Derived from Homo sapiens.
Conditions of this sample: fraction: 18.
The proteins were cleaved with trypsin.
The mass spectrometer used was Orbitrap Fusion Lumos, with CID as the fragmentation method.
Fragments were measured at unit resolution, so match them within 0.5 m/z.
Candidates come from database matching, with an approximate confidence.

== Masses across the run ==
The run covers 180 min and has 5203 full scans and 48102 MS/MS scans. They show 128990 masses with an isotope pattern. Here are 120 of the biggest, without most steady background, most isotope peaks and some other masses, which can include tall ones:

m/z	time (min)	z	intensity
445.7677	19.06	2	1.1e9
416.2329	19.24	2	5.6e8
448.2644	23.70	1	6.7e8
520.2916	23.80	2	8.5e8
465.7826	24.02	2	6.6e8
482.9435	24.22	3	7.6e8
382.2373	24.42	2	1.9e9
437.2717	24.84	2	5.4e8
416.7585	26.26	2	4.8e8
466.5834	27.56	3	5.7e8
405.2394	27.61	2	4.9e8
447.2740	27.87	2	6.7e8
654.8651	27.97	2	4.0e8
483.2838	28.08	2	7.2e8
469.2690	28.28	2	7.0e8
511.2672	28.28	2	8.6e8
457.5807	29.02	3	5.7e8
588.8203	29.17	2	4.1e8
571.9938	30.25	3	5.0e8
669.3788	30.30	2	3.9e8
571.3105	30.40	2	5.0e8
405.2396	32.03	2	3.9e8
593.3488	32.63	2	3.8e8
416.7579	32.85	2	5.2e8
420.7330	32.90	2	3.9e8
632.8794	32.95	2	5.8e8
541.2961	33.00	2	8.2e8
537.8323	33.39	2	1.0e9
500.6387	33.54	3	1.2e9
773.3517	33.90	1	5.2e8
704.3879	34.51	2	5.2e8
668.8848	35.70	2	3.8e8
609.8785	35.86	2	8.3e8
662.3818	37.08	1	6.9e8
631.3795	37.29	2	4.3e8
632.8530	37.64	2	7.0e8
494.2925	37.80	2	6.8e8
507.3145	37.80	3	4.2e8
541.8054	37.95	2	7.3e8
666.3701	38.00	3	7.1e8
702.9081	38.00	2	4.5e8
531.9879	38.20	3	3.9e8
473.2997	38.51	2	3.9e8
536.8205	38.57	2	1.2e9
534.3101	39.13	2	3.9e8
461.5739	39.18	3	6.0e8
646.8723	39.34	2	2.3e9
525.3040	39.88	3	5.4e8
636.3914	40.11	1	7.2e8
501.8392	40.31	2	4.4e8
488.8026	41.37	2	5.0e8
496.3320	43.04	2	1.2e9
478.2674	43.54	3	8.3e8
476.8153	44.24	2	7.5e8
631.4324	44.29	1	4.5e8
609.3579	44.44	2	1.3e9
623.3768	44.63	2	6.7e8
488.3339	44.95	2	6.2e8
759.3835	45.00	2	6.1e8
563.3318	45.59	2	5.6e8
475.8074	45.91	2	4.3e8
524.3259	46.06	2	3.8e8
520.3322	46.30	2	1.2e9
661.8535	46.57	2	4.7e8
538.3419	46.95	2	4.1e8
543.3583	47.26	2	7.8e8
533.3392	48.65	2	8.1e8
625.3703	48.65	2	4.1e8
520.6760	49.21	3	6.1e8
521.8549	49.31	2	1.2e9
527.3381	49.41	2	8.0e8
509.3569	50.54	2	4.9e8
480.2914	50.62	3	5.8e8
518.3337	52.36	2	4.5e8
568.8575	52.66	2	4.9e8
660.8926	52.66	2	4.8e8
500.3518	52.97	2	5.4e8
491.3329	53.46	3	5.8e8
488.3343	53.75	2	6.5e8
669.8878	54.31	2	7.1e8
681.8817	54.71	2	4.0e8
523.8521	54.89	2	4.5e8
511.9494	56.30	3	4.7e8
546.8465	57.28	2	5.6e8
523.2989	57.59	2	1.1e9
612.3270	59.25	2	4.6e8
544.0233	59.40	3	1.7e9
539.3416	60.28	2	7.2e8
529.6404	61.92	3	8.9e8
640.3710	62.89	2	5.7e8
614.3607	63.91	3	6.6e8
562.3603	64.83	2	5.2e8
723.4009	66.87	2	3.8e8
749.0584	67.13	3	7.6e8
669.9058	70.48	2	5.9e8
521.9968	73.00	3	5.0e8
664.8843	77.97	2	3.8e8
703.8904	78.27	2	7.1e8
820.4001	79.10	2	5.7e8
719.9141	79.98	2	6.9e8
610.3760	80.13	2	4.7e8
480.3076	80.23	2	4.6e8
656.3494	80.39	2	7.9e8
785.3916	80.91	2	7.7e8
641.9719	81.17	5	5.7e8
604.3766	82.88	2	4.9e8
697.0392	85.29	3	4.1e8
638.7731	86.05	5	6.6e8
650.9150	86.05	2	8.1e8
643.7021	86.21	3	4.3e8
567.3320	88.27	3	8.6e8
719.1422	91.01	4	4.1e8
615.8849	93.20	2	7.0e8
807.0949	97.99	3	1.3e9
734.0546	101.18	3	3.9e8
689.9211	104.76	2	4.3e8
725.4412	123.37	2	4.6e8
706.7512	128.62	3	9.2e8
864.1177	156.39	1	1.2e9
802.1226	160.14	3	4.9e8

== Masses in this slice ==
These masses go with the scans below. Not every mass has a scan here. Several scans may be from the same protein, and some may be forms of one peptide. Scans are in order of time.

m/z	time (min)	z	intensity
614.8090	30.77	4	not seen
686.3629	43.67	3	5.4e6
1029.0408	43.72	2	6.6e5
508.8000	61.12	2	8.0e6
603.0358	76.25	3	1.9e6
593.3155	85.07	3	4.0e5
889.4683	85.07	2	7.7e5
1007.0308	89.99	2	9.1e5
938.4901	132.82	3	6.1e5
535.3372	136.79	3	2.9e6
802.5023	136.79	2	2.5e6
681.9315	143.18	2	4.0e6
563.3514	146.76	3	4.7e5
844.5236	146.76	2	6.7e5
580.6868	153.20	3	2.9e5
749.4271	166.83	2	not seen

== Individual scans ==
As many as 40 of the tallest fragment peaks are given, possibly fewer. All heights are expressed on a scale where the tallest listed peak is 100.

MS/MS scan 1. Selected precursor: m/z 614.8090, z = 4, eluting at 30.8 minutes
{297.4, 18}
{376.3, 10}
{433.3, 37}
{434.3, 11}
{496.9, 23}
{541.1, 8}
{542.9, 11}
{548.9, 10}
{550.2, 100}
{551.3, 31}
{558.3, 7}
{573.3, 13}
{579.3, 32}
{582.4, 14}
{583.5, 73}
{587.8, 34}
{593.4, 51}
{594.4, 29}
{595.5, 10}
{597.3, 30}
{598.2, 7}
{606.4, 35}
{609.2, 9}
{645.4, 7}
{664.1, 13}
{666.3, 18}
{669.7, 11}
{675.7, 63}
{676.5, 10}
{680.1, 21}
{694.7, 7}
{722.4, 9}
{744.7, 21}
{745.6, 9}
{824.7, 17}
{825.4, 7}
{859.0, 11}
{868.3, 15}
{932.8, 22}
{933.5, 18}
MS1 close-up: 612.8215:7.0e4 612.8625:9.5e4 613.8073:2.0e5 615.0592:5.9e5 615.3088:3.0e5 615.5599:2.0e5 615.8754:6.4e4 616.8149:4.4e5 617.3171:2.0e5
Best hit: [TMT6plex]-SHTGEK[TMT6plex]PYEC[Carbamidomethyl]SEC[Carbamidomethyl]GK[TMT6plex] 50%; [TMT6plex]-THSGEK[TMT6plex]PYEC[Carbamidomethyl]SEC[Carbamidomethyl]GK[TMT6plex] 40%; anything else 10%
Ion assignments, taking the likeliest candidate:
y1 +K[TMT6plex] 376.3
y2 +G 433.3
y3 +C[Carbamidomethyl] 593.4
y3(2+) 297.4
y4 +E 722.4
b9(2+) 744.7
b9(3+) 496.9
b10(2+) +C[Carbamidomethyl] 824.7
b11(2+) +S 868.3
b11(3+) 579.3
b12(2+) +E 932.8
b13(3+) +C[Carbamidomethyl] 675.7
b8(2+) or y9(2+) 680.1
y2+i 434.3

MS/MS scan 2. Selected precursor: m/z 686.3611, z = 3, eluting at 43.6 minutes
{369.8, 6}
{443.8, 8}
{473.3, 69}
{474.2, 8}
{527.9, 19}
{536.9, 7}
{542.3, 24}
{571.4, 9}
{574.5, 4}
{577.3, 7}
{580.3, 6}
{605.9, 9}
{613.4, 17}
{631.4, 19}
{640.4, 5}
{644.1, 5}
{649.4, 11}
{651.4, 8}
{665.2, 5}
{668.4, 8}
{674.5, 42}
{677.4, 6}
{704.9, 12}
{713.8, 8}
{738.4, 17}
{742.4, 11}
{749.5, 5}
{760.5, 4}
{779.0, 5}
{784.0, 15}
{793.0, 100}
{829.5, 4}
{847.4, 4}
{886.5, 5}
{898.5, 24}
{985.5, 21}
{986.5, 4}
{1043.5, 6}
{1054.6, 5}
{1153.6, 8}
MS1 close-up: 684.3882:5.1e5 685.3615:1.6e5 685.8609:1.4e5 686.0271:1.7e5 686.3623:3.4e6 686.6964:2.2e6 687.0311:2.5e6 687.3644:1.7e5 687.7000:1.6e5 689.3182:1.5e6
Best hit: [TMT6plex]-SPQPVC[Carbamidomethyl]SPAGSEGTPK[TMT6plex] 99%
From: Nipped-B-like protein (NIPBL, Q6KC79)
Ion assignments:
y2 +PK[TMT6plex] 473.3
y3 +T 574.5
y4 +G 631.4
y5 +E 760.5
y6 +S 847.4
y9(2+) +PAG 536.9
y10(2+) +S 580.3
b3 +[TMT6plex]-SPQ 542.3
b5 +PV 738.4
b6 +C[Carbamidomethyl] 898.5
b7 +S 985.5
b9 +PA 1153.6
b9(2+) 577.3
b10(2+) +G 605.9
b11(2+) +S 649.4
b12(2+) +E 713.8
b14(2+) +GT 793.0
y4-H2O 613.4
y6-H2O 829.5
y7-H2O 886.5
y9-H2O(2+) 527.9
y10-H2O(2+) 571.4
y11-H2O(2+) 651.4
y13-H2O(2+) 749.5
b11-H2O(2+) 640.4
b12-H2O(2+) 704.9
b14-H2O(2+) 784.0
b13(2+) or y5-H2O 742.4
y2+i 474.2
b7+i 986.5

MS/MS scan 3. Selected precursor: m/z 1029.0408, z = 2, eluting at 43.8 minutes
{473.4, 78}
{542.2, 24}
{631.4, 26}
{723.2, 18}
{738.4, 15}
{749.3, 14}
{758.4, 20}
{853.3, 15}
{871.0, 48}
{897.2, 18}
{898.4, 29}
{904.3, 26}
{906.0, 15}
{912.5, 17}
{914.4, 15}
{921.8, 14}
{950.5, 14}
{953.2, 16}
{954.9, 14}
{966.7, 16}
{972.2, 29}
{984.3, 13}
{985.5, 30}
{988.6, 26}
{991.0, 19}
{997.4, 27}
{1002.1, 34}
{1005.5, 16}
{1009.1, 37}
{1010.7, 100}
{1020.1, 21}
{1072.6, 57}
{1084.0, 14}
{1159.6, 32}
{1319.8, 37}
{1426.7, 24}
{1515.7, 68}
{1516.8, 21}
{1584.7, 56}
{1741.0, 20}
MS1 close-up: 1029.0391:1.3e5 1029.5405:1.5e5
The same neutral mass as scan 2, in a different charge state and at about the same time. Recurring here: scan 2's b3, b5, b6, b7, y2 and y4.
Best hit: [TMT6plex]-SPQPVC[Carbamidomethyl]SPAGSEGTPK[TMT6plex] 99%
From: Nipped-B-like protein (NIPBL, Q6KC79)
Ion assignments:
y2 +PK[TMT6plex] 473.4
y4 +GT 631.4
y7 +GSE 904.3
y9 +PA 1072.6
y10 +S 1159.6
y11 +C[Carbamidomethyl] 1319.8
y13 +PV 1515.7
y13(2+) 758.4
y15 +PQ 1741.0
y15(2+) 871.0
b3 +[TMT6plex]-SPQ 542.2
b5 +PV 738.4
b6 +C[Carbamidomethyl] 898.4
b7 +S 985.5
b12 1426.7
b14 +GT 1584.7
y13-H2O(2+) 749.3
parent-H2O(2+) 1020.1
y13+i 1516.8

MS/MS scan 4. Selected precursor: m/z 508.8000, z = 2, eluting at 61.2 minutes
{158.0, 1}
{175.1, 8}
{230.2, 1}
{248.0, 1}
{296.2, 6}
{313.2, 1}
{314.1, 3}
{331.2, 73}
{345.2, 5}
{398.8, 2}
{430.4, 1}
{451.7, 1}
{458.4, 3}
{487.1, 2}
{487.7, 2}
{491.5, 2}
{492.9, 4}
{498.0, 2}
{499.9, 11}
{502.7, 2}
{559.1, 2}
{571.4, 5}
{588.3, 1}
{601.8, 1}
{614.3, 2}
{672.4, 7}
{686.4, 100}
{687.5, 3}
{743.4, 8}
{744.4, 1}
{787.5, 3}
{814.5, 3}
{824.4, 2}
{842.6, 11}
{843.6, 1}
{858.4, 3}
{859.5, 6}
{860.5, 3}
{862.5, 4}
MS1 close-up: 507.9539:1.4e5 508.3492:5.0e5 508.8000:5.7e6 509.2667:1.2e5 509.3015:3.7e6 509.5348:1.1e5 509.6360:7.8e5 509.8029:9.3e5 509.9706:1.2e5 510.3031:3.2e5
Best hit: [TMT6plex]-DILDGVR 99%
From: BRCA1-A complex subunit RAP80 (UIMC1, Q96RL1)
Ion assignments:
y1 +R 175.1
y3 +GV 331.2
y6 +ILD 672.4
b1 +[TMT6plex]-D 345.2
b2 +I 458.4
b3 +L 571.4
b4 +D 686.4
b5 +G 743.4
b6 +V 842.6
y3-NH3 314.1
a6 814.5
parent-H2O(2+) 499.9
b4+i 687.5
b5+i 744.4
b6+i 843.6

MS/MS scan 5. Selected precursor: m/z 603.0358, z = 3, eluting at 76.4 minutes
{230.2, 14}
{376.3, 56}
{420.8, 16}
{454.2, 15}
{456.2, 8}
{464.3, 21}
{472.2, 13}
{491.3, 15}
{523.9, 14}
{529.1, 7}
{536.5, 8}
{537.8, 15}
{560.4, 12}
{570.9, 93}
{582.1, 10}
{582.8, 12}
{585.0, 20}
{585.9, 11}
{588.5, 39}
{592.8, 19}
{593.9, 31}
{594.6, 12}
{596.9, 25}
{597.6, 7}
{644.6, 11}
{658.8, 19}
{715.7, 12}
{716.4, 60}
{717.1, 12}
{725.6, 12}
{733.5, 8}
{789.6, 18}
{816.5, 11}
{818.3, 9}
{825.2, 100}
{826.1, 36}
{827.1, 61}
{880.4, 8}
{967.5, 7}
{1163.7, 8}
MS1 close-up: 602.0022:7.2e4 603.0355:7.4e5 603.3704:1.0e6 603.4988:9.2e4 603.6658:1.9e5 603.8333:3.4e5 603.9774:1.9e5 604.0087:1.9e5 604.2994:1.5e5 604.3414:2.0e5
Best hit: [TMT6plex]-GK[TMT6plex]PVSFELDK[TMT6plex] 99%
From: Kinesin-like protein KIFC3 (KIFC3, Q9BVG8)
Ion assignments:
y1 +K[TMT6plex] 376.3
y2 +D 491.3
y4 +EL 733.5
y5 +F 880.4
y6 +S 967.5
y8 +PV 1163.7
y8(2+) 582.8
b2 +[TMT6plex]-GK[TMT6plex] 644.6
b4(2+) +PV 420.8
b5(2+) +S 464.3
b6(2+) +F 537.8
b8(2+) +EL 658.8
b9(2+) +D 716.4
b5-NH3(2+) 456.2
b6-H2O(2+) 529.1

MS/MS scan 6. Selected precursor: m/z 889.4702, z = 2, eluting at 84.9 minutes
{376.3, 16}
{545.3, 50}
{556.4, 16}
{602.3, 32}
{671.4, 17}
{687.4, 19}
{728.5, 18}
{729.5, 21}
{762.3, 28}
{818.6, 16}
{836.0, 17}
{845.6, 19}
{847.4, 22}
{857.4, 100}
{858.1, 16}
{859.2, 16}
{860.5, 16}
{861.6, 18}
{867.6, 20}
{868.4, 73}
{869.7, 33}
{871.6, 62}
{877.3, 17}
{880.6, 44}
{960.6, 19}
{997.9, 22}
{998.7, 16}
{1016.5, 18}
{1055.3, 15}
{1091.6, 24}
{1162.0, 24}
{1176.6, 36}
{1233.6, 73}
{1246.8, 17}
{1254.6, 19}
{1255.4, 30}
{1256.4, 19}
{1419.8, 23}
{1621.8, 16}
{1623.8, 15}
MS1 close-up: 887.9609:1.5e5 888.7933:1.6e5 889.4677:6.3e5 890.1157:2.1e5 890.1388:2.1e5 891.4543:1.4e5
Best hit: [TMT6plex]-ETNLC[Carbamidomethyl]LSADVSLAR 90%
From: Uridine 5'-monophosphate synthase (UMPS, P11172)
Ion assignments:
y5 545.3
y8 +SAD 818.6
y10 +C[Carbamidomethyl]L 1091.6
y13 +TNL 1419.8
b4 687.4
b5 +C[Carbamidomethyl] 847.4
b6 +L 960.6
b9 +SAD 1233.6
b3-H2O 556.4
parent-H2O(2+) 880.6

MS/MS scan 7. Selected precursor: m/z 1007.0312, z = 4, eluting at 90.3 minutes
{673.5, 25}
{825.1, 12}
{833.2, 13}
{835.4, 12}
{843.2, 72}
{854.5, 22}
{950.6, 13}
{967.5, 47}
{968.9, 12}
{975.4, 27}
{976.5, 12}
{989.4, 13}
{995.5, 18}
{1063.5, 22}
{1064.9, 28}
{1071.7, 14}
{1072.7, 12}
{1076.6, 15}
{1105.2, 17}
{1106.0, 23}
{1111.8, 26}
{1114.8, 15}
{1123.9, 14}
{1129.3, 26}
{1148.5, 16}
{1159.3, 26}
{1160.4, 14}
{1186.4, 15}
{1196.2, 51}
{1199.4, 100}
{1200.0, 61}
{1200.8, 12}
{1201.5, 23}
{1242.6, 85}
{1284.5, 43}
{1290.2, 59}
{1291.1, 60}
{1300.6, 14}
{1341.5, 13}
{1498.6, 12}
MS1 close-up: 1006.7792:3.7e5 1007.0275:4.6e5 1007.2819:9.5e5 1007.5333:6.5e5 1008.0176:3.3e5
Best hit: [TMT6plex]-AGAPGESLEC[Carbamidomethyl]PAELRPQVPQPPSPAAVPRPPSNPPAR at M+1 90%
From: E3 ubiquitin ligase TRAF3IP2 (TRAF3IP2, O43734)
Ion assignments:
y8 835.4
y17(2+) 854.5
y19(2+) +PQ 967.5
y22(2+) +PQV 1129.3
y24(3+) +LR 843.2
y28(3+) 995.5
y31(3+) +SLE 1105.2
b10 1201.5
b13 +PAE 1498.6
b20(2+) 1159.3
y10-NH3 or y21-H2O(2+) 1071.7

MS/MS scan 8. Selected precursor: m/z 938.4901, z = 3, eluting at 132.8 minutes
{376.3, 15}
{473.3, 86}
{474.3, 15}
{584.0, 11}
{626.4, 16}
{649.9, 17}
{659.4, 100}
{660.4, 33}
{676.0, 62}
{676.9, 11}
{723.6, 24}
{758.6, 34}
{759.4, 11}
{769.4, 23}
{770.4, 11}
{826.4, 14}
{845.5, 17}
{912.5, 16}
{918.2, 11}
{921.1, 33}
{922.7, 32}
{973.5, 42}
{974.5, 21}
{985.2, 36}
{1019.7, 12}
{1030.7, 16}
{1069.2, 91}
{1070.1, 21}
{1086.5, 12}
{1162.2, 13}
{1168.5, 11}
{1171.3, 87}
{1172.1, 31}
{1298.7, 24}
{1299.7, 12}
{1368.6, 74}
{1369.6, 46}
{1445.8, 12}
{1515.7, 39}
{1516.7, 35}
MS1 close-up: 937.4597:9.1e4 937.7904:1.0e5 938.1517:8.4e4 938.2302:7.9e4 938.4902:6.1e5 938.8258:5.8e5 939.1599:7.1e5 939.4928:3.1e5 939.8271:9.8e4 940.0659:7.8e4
Best hit: [TMT6plex]-YMSDVSAGGATVFPEVGASVWPK[TMT6plex] 90%
From: Prolyl 4-hydroxylase subunit alpha-1 (P4HA1, P13674)
Ion assignments:
y1 +K[TMT6plex] 376.3
y2 +P 473.3
y3 +W 659.4
y5 +SV 845.5
y7 +GA 973.5
y10 +PEV 1298.7
y10(2+) 649.9
y11 +F 1445.8
y11(2+) 723.6
b6 912.5
b10 1168.5
b12 +TV 1368.6
b13 +F 1515.7
b16(2+) +PEV 921.1
b18(2+) +GA 985.2
b21(2+) +SVW 1171.3
b11-H2O(2+) 626.4
b12-H2O(2+) 676.0
b19-H2O(2+) 1019.7
b20-H2O(2+) 1069.2
b21-H2O(2+) 1162.2
y4 or b13(2+) 758.6
y2+i 474.3
y3+i 660.4
y7+i 974.5
y10+i 1299.7
b12+i 1369.6
b13+i 1516.7

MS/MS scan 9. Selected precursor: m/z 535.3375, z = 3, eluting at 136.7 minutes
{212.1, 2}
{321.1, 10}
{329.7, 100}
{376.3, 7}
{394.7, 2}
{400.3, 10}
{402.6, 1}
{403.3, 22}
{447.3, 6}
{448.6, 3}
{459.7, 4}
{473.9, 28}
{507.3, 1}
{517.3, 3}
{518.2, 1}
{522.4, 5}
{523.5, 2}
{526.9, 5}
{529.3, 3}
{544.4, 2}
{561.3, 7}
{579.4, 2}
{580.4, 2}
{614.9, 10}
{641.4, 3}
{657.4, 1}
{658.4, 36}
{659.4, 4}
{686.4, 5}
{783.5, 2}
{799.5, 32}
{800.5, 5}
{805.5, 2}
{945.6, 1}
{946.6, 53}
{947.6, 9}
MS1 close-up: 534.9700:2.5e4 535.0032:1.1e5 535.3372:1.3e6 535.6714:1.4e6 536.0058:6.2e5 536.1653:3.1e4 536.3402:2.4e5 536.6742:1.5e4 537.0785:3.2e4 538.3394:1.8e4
Best hit: [TMT6plex]-FIPVLFPNAK[TMT6plex] 99%
From: E3 ubiquitin ligase TRAF3IP2 (TRAF3IP2, O43734)
Ion assignments:
y1 +K[TMT6plex] 376.3
y2 +A 447.3
y3 +N 561.3
y4 +P 658.4
y4(2+) 329.7
y5 +F 805.5
y5(2+) 403.3
y6(2+) +L 459.7
b4 686.4
b5 +L 799.5
b5(2+) 400.3
b6 +F 946.6
b6(2+) 473.9
b7(2+) +P 522.4
b8(2+) +N 579.4
y4-NH3 641.4
parent-H2O(3+) 529.3
y4+i 659.4
b5+i 800.5
b6+i 947.6

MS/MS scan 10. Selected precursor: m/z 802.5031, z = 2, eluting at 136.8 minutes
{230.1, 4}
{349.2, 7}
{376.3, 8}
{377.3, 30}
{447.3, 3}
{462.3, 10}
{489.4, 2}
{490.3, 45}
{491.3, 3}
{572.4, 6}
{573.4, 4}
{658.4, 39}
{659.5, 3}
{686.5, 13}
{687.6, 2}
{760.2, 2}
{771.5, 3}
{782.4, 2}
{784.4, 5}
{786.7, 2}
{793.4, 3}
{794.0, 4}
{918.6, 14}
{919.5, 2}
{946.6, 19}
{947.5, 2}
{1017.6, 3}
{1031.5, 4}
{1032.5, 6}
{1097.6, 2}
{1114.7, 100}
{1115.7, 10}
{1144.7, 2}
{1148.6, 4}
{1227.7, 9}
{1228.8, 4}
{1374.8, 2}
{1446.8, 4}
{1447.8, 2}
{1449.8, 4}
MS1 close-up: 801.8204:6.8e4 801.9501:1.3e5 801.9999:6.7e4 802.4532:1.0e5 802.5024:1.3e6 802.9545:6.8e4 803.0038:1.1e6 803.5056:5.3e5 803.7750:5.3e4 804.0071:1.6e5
The same neutral mass as scan 9, at another charge and at about the same time. The peaks in common include scan 9's b4, b6, y1, y2 and y4.
Best hit: [TMT6plex]-FIPVLFPNAK[TMT6plex] 99%
From: E3 ubiquitin ligase TRAF3IP2 (TRAF3IP2, O43734)
Ion assignments:
y1 +K[TMT6plex] 376.3
y2 +A 447.3
y4 +PN 658.4
y6 +LF 918.6
y7 +V 1017.6
y8 +P 1114.7
y9 +I 1227.7
b1 +[TMT6plex]-F 377.3
b2 +I 490.3
b4 +PV 686.5
b6 +LF 946.6
b9 +PNA 1228.8
y8-NH3 1097.6
a1 349.2
a2 462.3
a5 771.5
b2+i 491.3
y4+i 659.5
b4+i 687.6
y6+i 919.5
b6+i 947.5
y8+i 1115.7

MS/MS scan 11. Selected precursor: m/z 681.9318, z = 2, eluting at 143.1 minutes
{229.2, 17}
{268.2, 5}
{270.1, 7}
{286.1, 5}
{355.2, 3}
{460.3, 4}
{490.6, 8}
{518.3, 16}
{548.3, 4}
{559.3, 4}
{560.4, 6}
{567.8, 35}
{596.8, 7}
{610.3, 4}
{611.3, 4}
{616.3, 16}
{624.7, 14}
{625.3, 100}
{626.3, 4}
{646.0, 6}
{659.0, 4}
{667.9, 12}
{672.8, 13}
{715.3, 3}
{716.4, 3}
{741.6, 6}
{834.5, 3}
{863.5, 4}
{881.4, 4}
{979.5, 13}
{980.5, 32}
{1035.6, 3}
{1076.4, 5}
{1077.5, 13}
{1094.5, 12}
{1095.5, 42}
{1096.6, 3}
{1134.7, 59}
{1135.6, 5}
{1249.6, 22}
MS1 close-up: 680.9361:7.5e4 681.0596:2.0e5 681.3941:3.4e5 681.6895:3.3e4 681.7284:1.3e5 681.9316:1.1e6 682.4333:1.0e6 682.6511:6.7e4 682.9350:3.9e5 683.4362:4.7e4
Best hit: [TMT6plex]-GPLPTLQVVPL 90%
From: E3 ubiquitin ligase TRAF3IP2 (TRAF3IP2, O43734)
Ion assignments:
y2 +PL 229.2
y9 979.5
y10 +P 1076.4
b8 1035.6
b9 +V 1134.7
parent-H2O(2+) 672.8
b9+i 1135.6

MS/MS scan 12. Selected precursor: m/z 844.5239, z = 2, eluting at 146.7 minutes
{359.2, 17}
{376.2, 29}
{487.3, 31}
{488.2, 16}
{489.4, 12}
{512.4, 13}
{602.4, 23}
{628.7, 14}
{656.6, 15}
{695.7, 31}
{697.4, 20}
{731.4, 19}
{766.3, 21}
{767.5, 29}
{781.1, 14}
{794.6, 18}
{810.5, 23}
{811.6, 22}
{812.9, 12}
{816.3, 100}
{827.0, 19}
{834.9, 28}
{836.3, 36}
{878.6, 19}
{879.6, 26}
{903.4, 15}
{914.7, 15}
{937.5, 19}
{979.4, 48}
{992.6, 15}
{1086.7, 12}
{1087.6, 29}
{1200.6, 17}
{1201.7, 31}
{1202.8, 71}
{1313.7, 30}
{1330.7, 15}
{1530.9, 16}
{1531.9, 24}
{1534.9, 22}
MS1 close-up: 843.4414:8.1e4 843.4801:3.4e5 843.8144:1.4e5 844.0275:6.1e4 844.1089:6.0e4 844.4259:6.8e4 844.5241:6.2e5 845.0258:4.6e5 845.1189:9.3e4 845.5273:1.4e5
Best hit: [TMT6plex]-EQPLLFELLK[TMT6plex] 99%
From: Integrator complex subunit 5 (INTS5, Q6P9B9)
Ion assignments:
y1 +K[TMT6plex] 376.2
y3 +LL 602.4
y4 +E 731.4
y5 +F 878.6
y8 +PLL 1201.7
b1 +[TMT6plex]-E 359.2
b2 +Q 487.3
b4 +PL 697.4
b5 +L 810.5
y7-NH3 1087.6
y9-H2O(2+) 656.6
y7-H2O or b7 1086.7

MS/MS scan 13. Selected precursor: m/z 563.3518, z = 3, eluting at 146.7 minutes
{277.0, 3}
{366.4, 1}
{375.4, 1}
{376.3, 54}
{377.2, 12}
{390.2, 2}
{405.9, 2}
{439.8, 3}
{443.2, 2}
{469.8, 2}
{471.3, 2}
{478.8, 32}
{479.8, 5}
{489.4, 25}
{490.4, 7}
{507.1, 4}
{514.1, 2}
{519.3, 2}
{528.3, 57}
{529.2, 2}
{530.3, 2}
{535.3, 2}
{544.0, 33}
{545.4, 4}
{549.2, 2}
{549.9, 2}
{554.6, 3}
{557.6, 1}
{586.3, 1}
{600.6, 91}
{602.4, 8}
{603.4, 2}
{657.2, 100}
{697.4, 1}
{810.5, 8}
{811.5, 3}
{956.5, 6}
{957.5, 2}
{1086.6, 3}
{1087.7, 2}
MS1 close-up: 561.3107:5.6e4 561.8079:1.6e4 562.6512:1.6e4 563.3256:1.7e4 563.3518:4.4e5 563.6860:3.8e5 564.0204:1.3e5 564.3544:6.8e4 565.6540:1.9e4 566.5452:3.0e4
The same neutral mass as scan 12, at another charge and at about the same time. Shared peaks include scan 12's b4, b5, y1 and y3.
Best hit: [TMT6plex]-EQPLLFELLK[TMT6plex] 99%
From: Integrator complex subunit 5 (INTS5, Q6P9B9)
Ion assignments:
y1 +K[TMT6plex] 376.3
y2 +L 489.4
y3 +L 602.4
y5(2+) +FE 439.8
b4 697.4
b5 +L 810.5
b5(2+) 405.9
b6 +F 957.5
b7 +E 1086.6
b7(2+) 544.0
b8(2+) +L 600.6
b9(2+) +L 657.2
y2-H2O 471.3
y1+i 377.2
y2+i 490.4
y3+i 603.4
b5+i 811.5
b7+i 1087.7

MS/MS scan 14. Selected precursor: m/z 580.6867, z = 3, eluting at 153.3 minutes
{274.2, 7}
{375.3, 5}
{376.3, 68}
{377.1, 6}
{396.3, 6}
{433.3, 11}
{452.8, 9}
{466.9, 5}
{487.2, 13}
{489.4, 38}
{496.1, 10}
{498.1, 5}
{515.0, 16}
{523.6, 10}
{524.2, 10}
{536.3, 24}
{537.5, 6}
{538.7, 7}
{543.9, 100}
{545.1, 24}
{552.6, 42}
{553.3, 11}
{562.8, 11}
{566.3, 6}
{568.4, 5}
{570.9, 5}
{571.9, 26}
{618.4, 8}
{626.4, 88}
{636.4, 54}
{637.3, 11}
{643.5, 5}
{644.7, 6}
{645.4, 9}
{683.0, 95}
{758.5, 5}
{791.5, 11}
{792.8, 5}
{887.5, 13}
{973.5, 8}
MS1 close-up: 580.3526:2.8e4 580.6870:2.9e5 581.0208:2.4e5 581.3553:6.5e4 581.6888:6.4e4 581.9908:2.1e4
Best hit: [TMT6plex]-TAQNFLSIFLK[TMT6plex] 99%
From: Nipped-B-like protein (NIPBL, Q6KC79)
Ion assignments:
y1 +K[TMT6plex] 376.3
y2 +L 489.4
y3 +F 636.4
y4(2+) +I 375.3
b5 791.5
b5(2+) 396.3
b6(2+) +L 452.8
b7(2+) +S 496.1
b8(2+) +I 552.6
b9(2+) +F 626.4
b10(2+) +L 683.0
y3-H2O 618.4
b6-NH3 887.5
b7-H2O 973.5
b7-H2O(2+) 487.2
b8-H2O(2+) 543.9
y1+i 377.1
y3+i 637.3

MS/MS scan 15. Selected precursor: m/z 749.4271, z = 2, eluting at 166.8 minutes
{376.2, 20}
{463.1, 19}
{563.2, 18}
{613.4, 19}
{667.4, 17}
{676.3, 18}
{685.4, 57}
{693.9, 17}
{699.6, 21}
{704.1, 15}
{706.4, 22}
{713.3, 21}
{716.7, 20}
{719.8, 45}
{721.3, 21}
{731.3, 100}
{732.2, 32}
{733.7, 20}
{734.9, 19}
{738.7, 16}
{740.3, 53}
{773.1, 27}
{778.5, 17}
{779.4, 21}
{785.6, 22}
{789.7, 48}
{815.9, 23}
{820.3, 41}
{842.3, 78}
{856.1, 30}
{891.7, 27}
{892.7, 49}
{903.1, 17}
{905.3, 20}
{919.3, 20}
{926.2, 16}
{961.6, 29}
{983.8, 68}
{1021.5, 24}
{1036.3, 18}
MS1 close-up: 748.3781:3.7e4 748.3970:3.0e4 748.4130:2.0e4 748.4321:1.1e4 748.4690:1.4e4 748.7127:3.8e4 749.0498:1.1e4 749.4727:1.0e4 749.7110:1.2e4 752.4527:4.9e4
Best hit: unassigned

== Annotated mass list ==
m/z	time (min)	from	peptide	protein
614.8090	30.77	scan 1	[TMT6plex]-SHTGEK[TMT6plex]PYEC[Carbamidomethyl]SEC[Carbamidomethyl]GK[TMT6plex] (only a guess)	-
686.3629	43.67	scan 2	[TMT6plex]-SPQPVC[Carbamidomethyl]SPAGSEGTPK[TMT6plex]	NIPBL
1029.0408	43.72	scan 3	[TMT6plex]-SPQPVC[Carbamidomethyl]SPAGSEGTPK[TMT6plex]	NIPBL
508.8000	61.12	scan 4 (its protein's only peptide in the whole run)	[TMT6plex]-DILDGVR	UIMC1 (rests on one peptide)
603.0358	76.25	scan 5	[TMT6plex]-GK[TMT6plex]PVSFELDK[TMT6plex]	KIFC3
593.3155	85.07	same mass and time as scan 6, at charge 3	[TMT6plex]-ETNLC[Carbamidomethyl]LSADVSLAR	UMPS
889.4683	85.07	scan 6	[TMT6plex]-ETNLC[Carbamidomethyl]LSADVSLAR	UMPS
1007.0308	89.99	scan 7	[TMT6plex]-AGAPGESLEC[Carbamidomethyl]PAELRPQVPQPPSPAAVPRPPSNPPAR at M+1	TRAF3IP2
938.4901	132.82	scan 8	[TMT6plex]-YMSDVSAGGATVFPEVGASVWPK[TMT6plex]	P4HA1
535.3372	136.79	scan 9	[TMT6plex]-FIPVLFPNAK[TMT6plex]	TRAF3IP2
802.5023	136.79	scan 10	[TMT6plex]-FIPVLFPNAK[TMT6plex]	TRAF3IP2
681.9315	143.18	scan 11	[TMT6plex]-GPLPTLQVVPL	TRAF3IP2
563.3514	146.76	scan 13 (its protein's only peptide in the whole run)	[TMT6plex]-EQPLLFELLK[TMT6plex]	INTS5 (rests on one peptide)
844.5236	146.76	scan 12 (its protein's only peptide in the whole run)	[TMT6plex]-EQPLLFELLK[TMT6plex]	INTS5 (rests on one peptide)
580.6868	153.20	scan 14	[TMT6plex]-TAQNFLSIFLK[TMT6plex]	NIPBL
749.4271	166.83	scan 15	unknown	-

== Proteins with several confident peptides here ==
- Scans 2, 3 and 14: 2 peptides of Nipped-B-like protein (NIPBL, Q6KC79). These scans cover residues 274-289 and 1537-1547 of its 2804 residues.
- Scans 7, 9, 10 and 11: 3 peptides of E3 ubiquitin ligase TRAF3IP2 (TRAF3IP2, O43734). These scans cover residues 361-397, 516-525 and 564-574 of its 574 residues.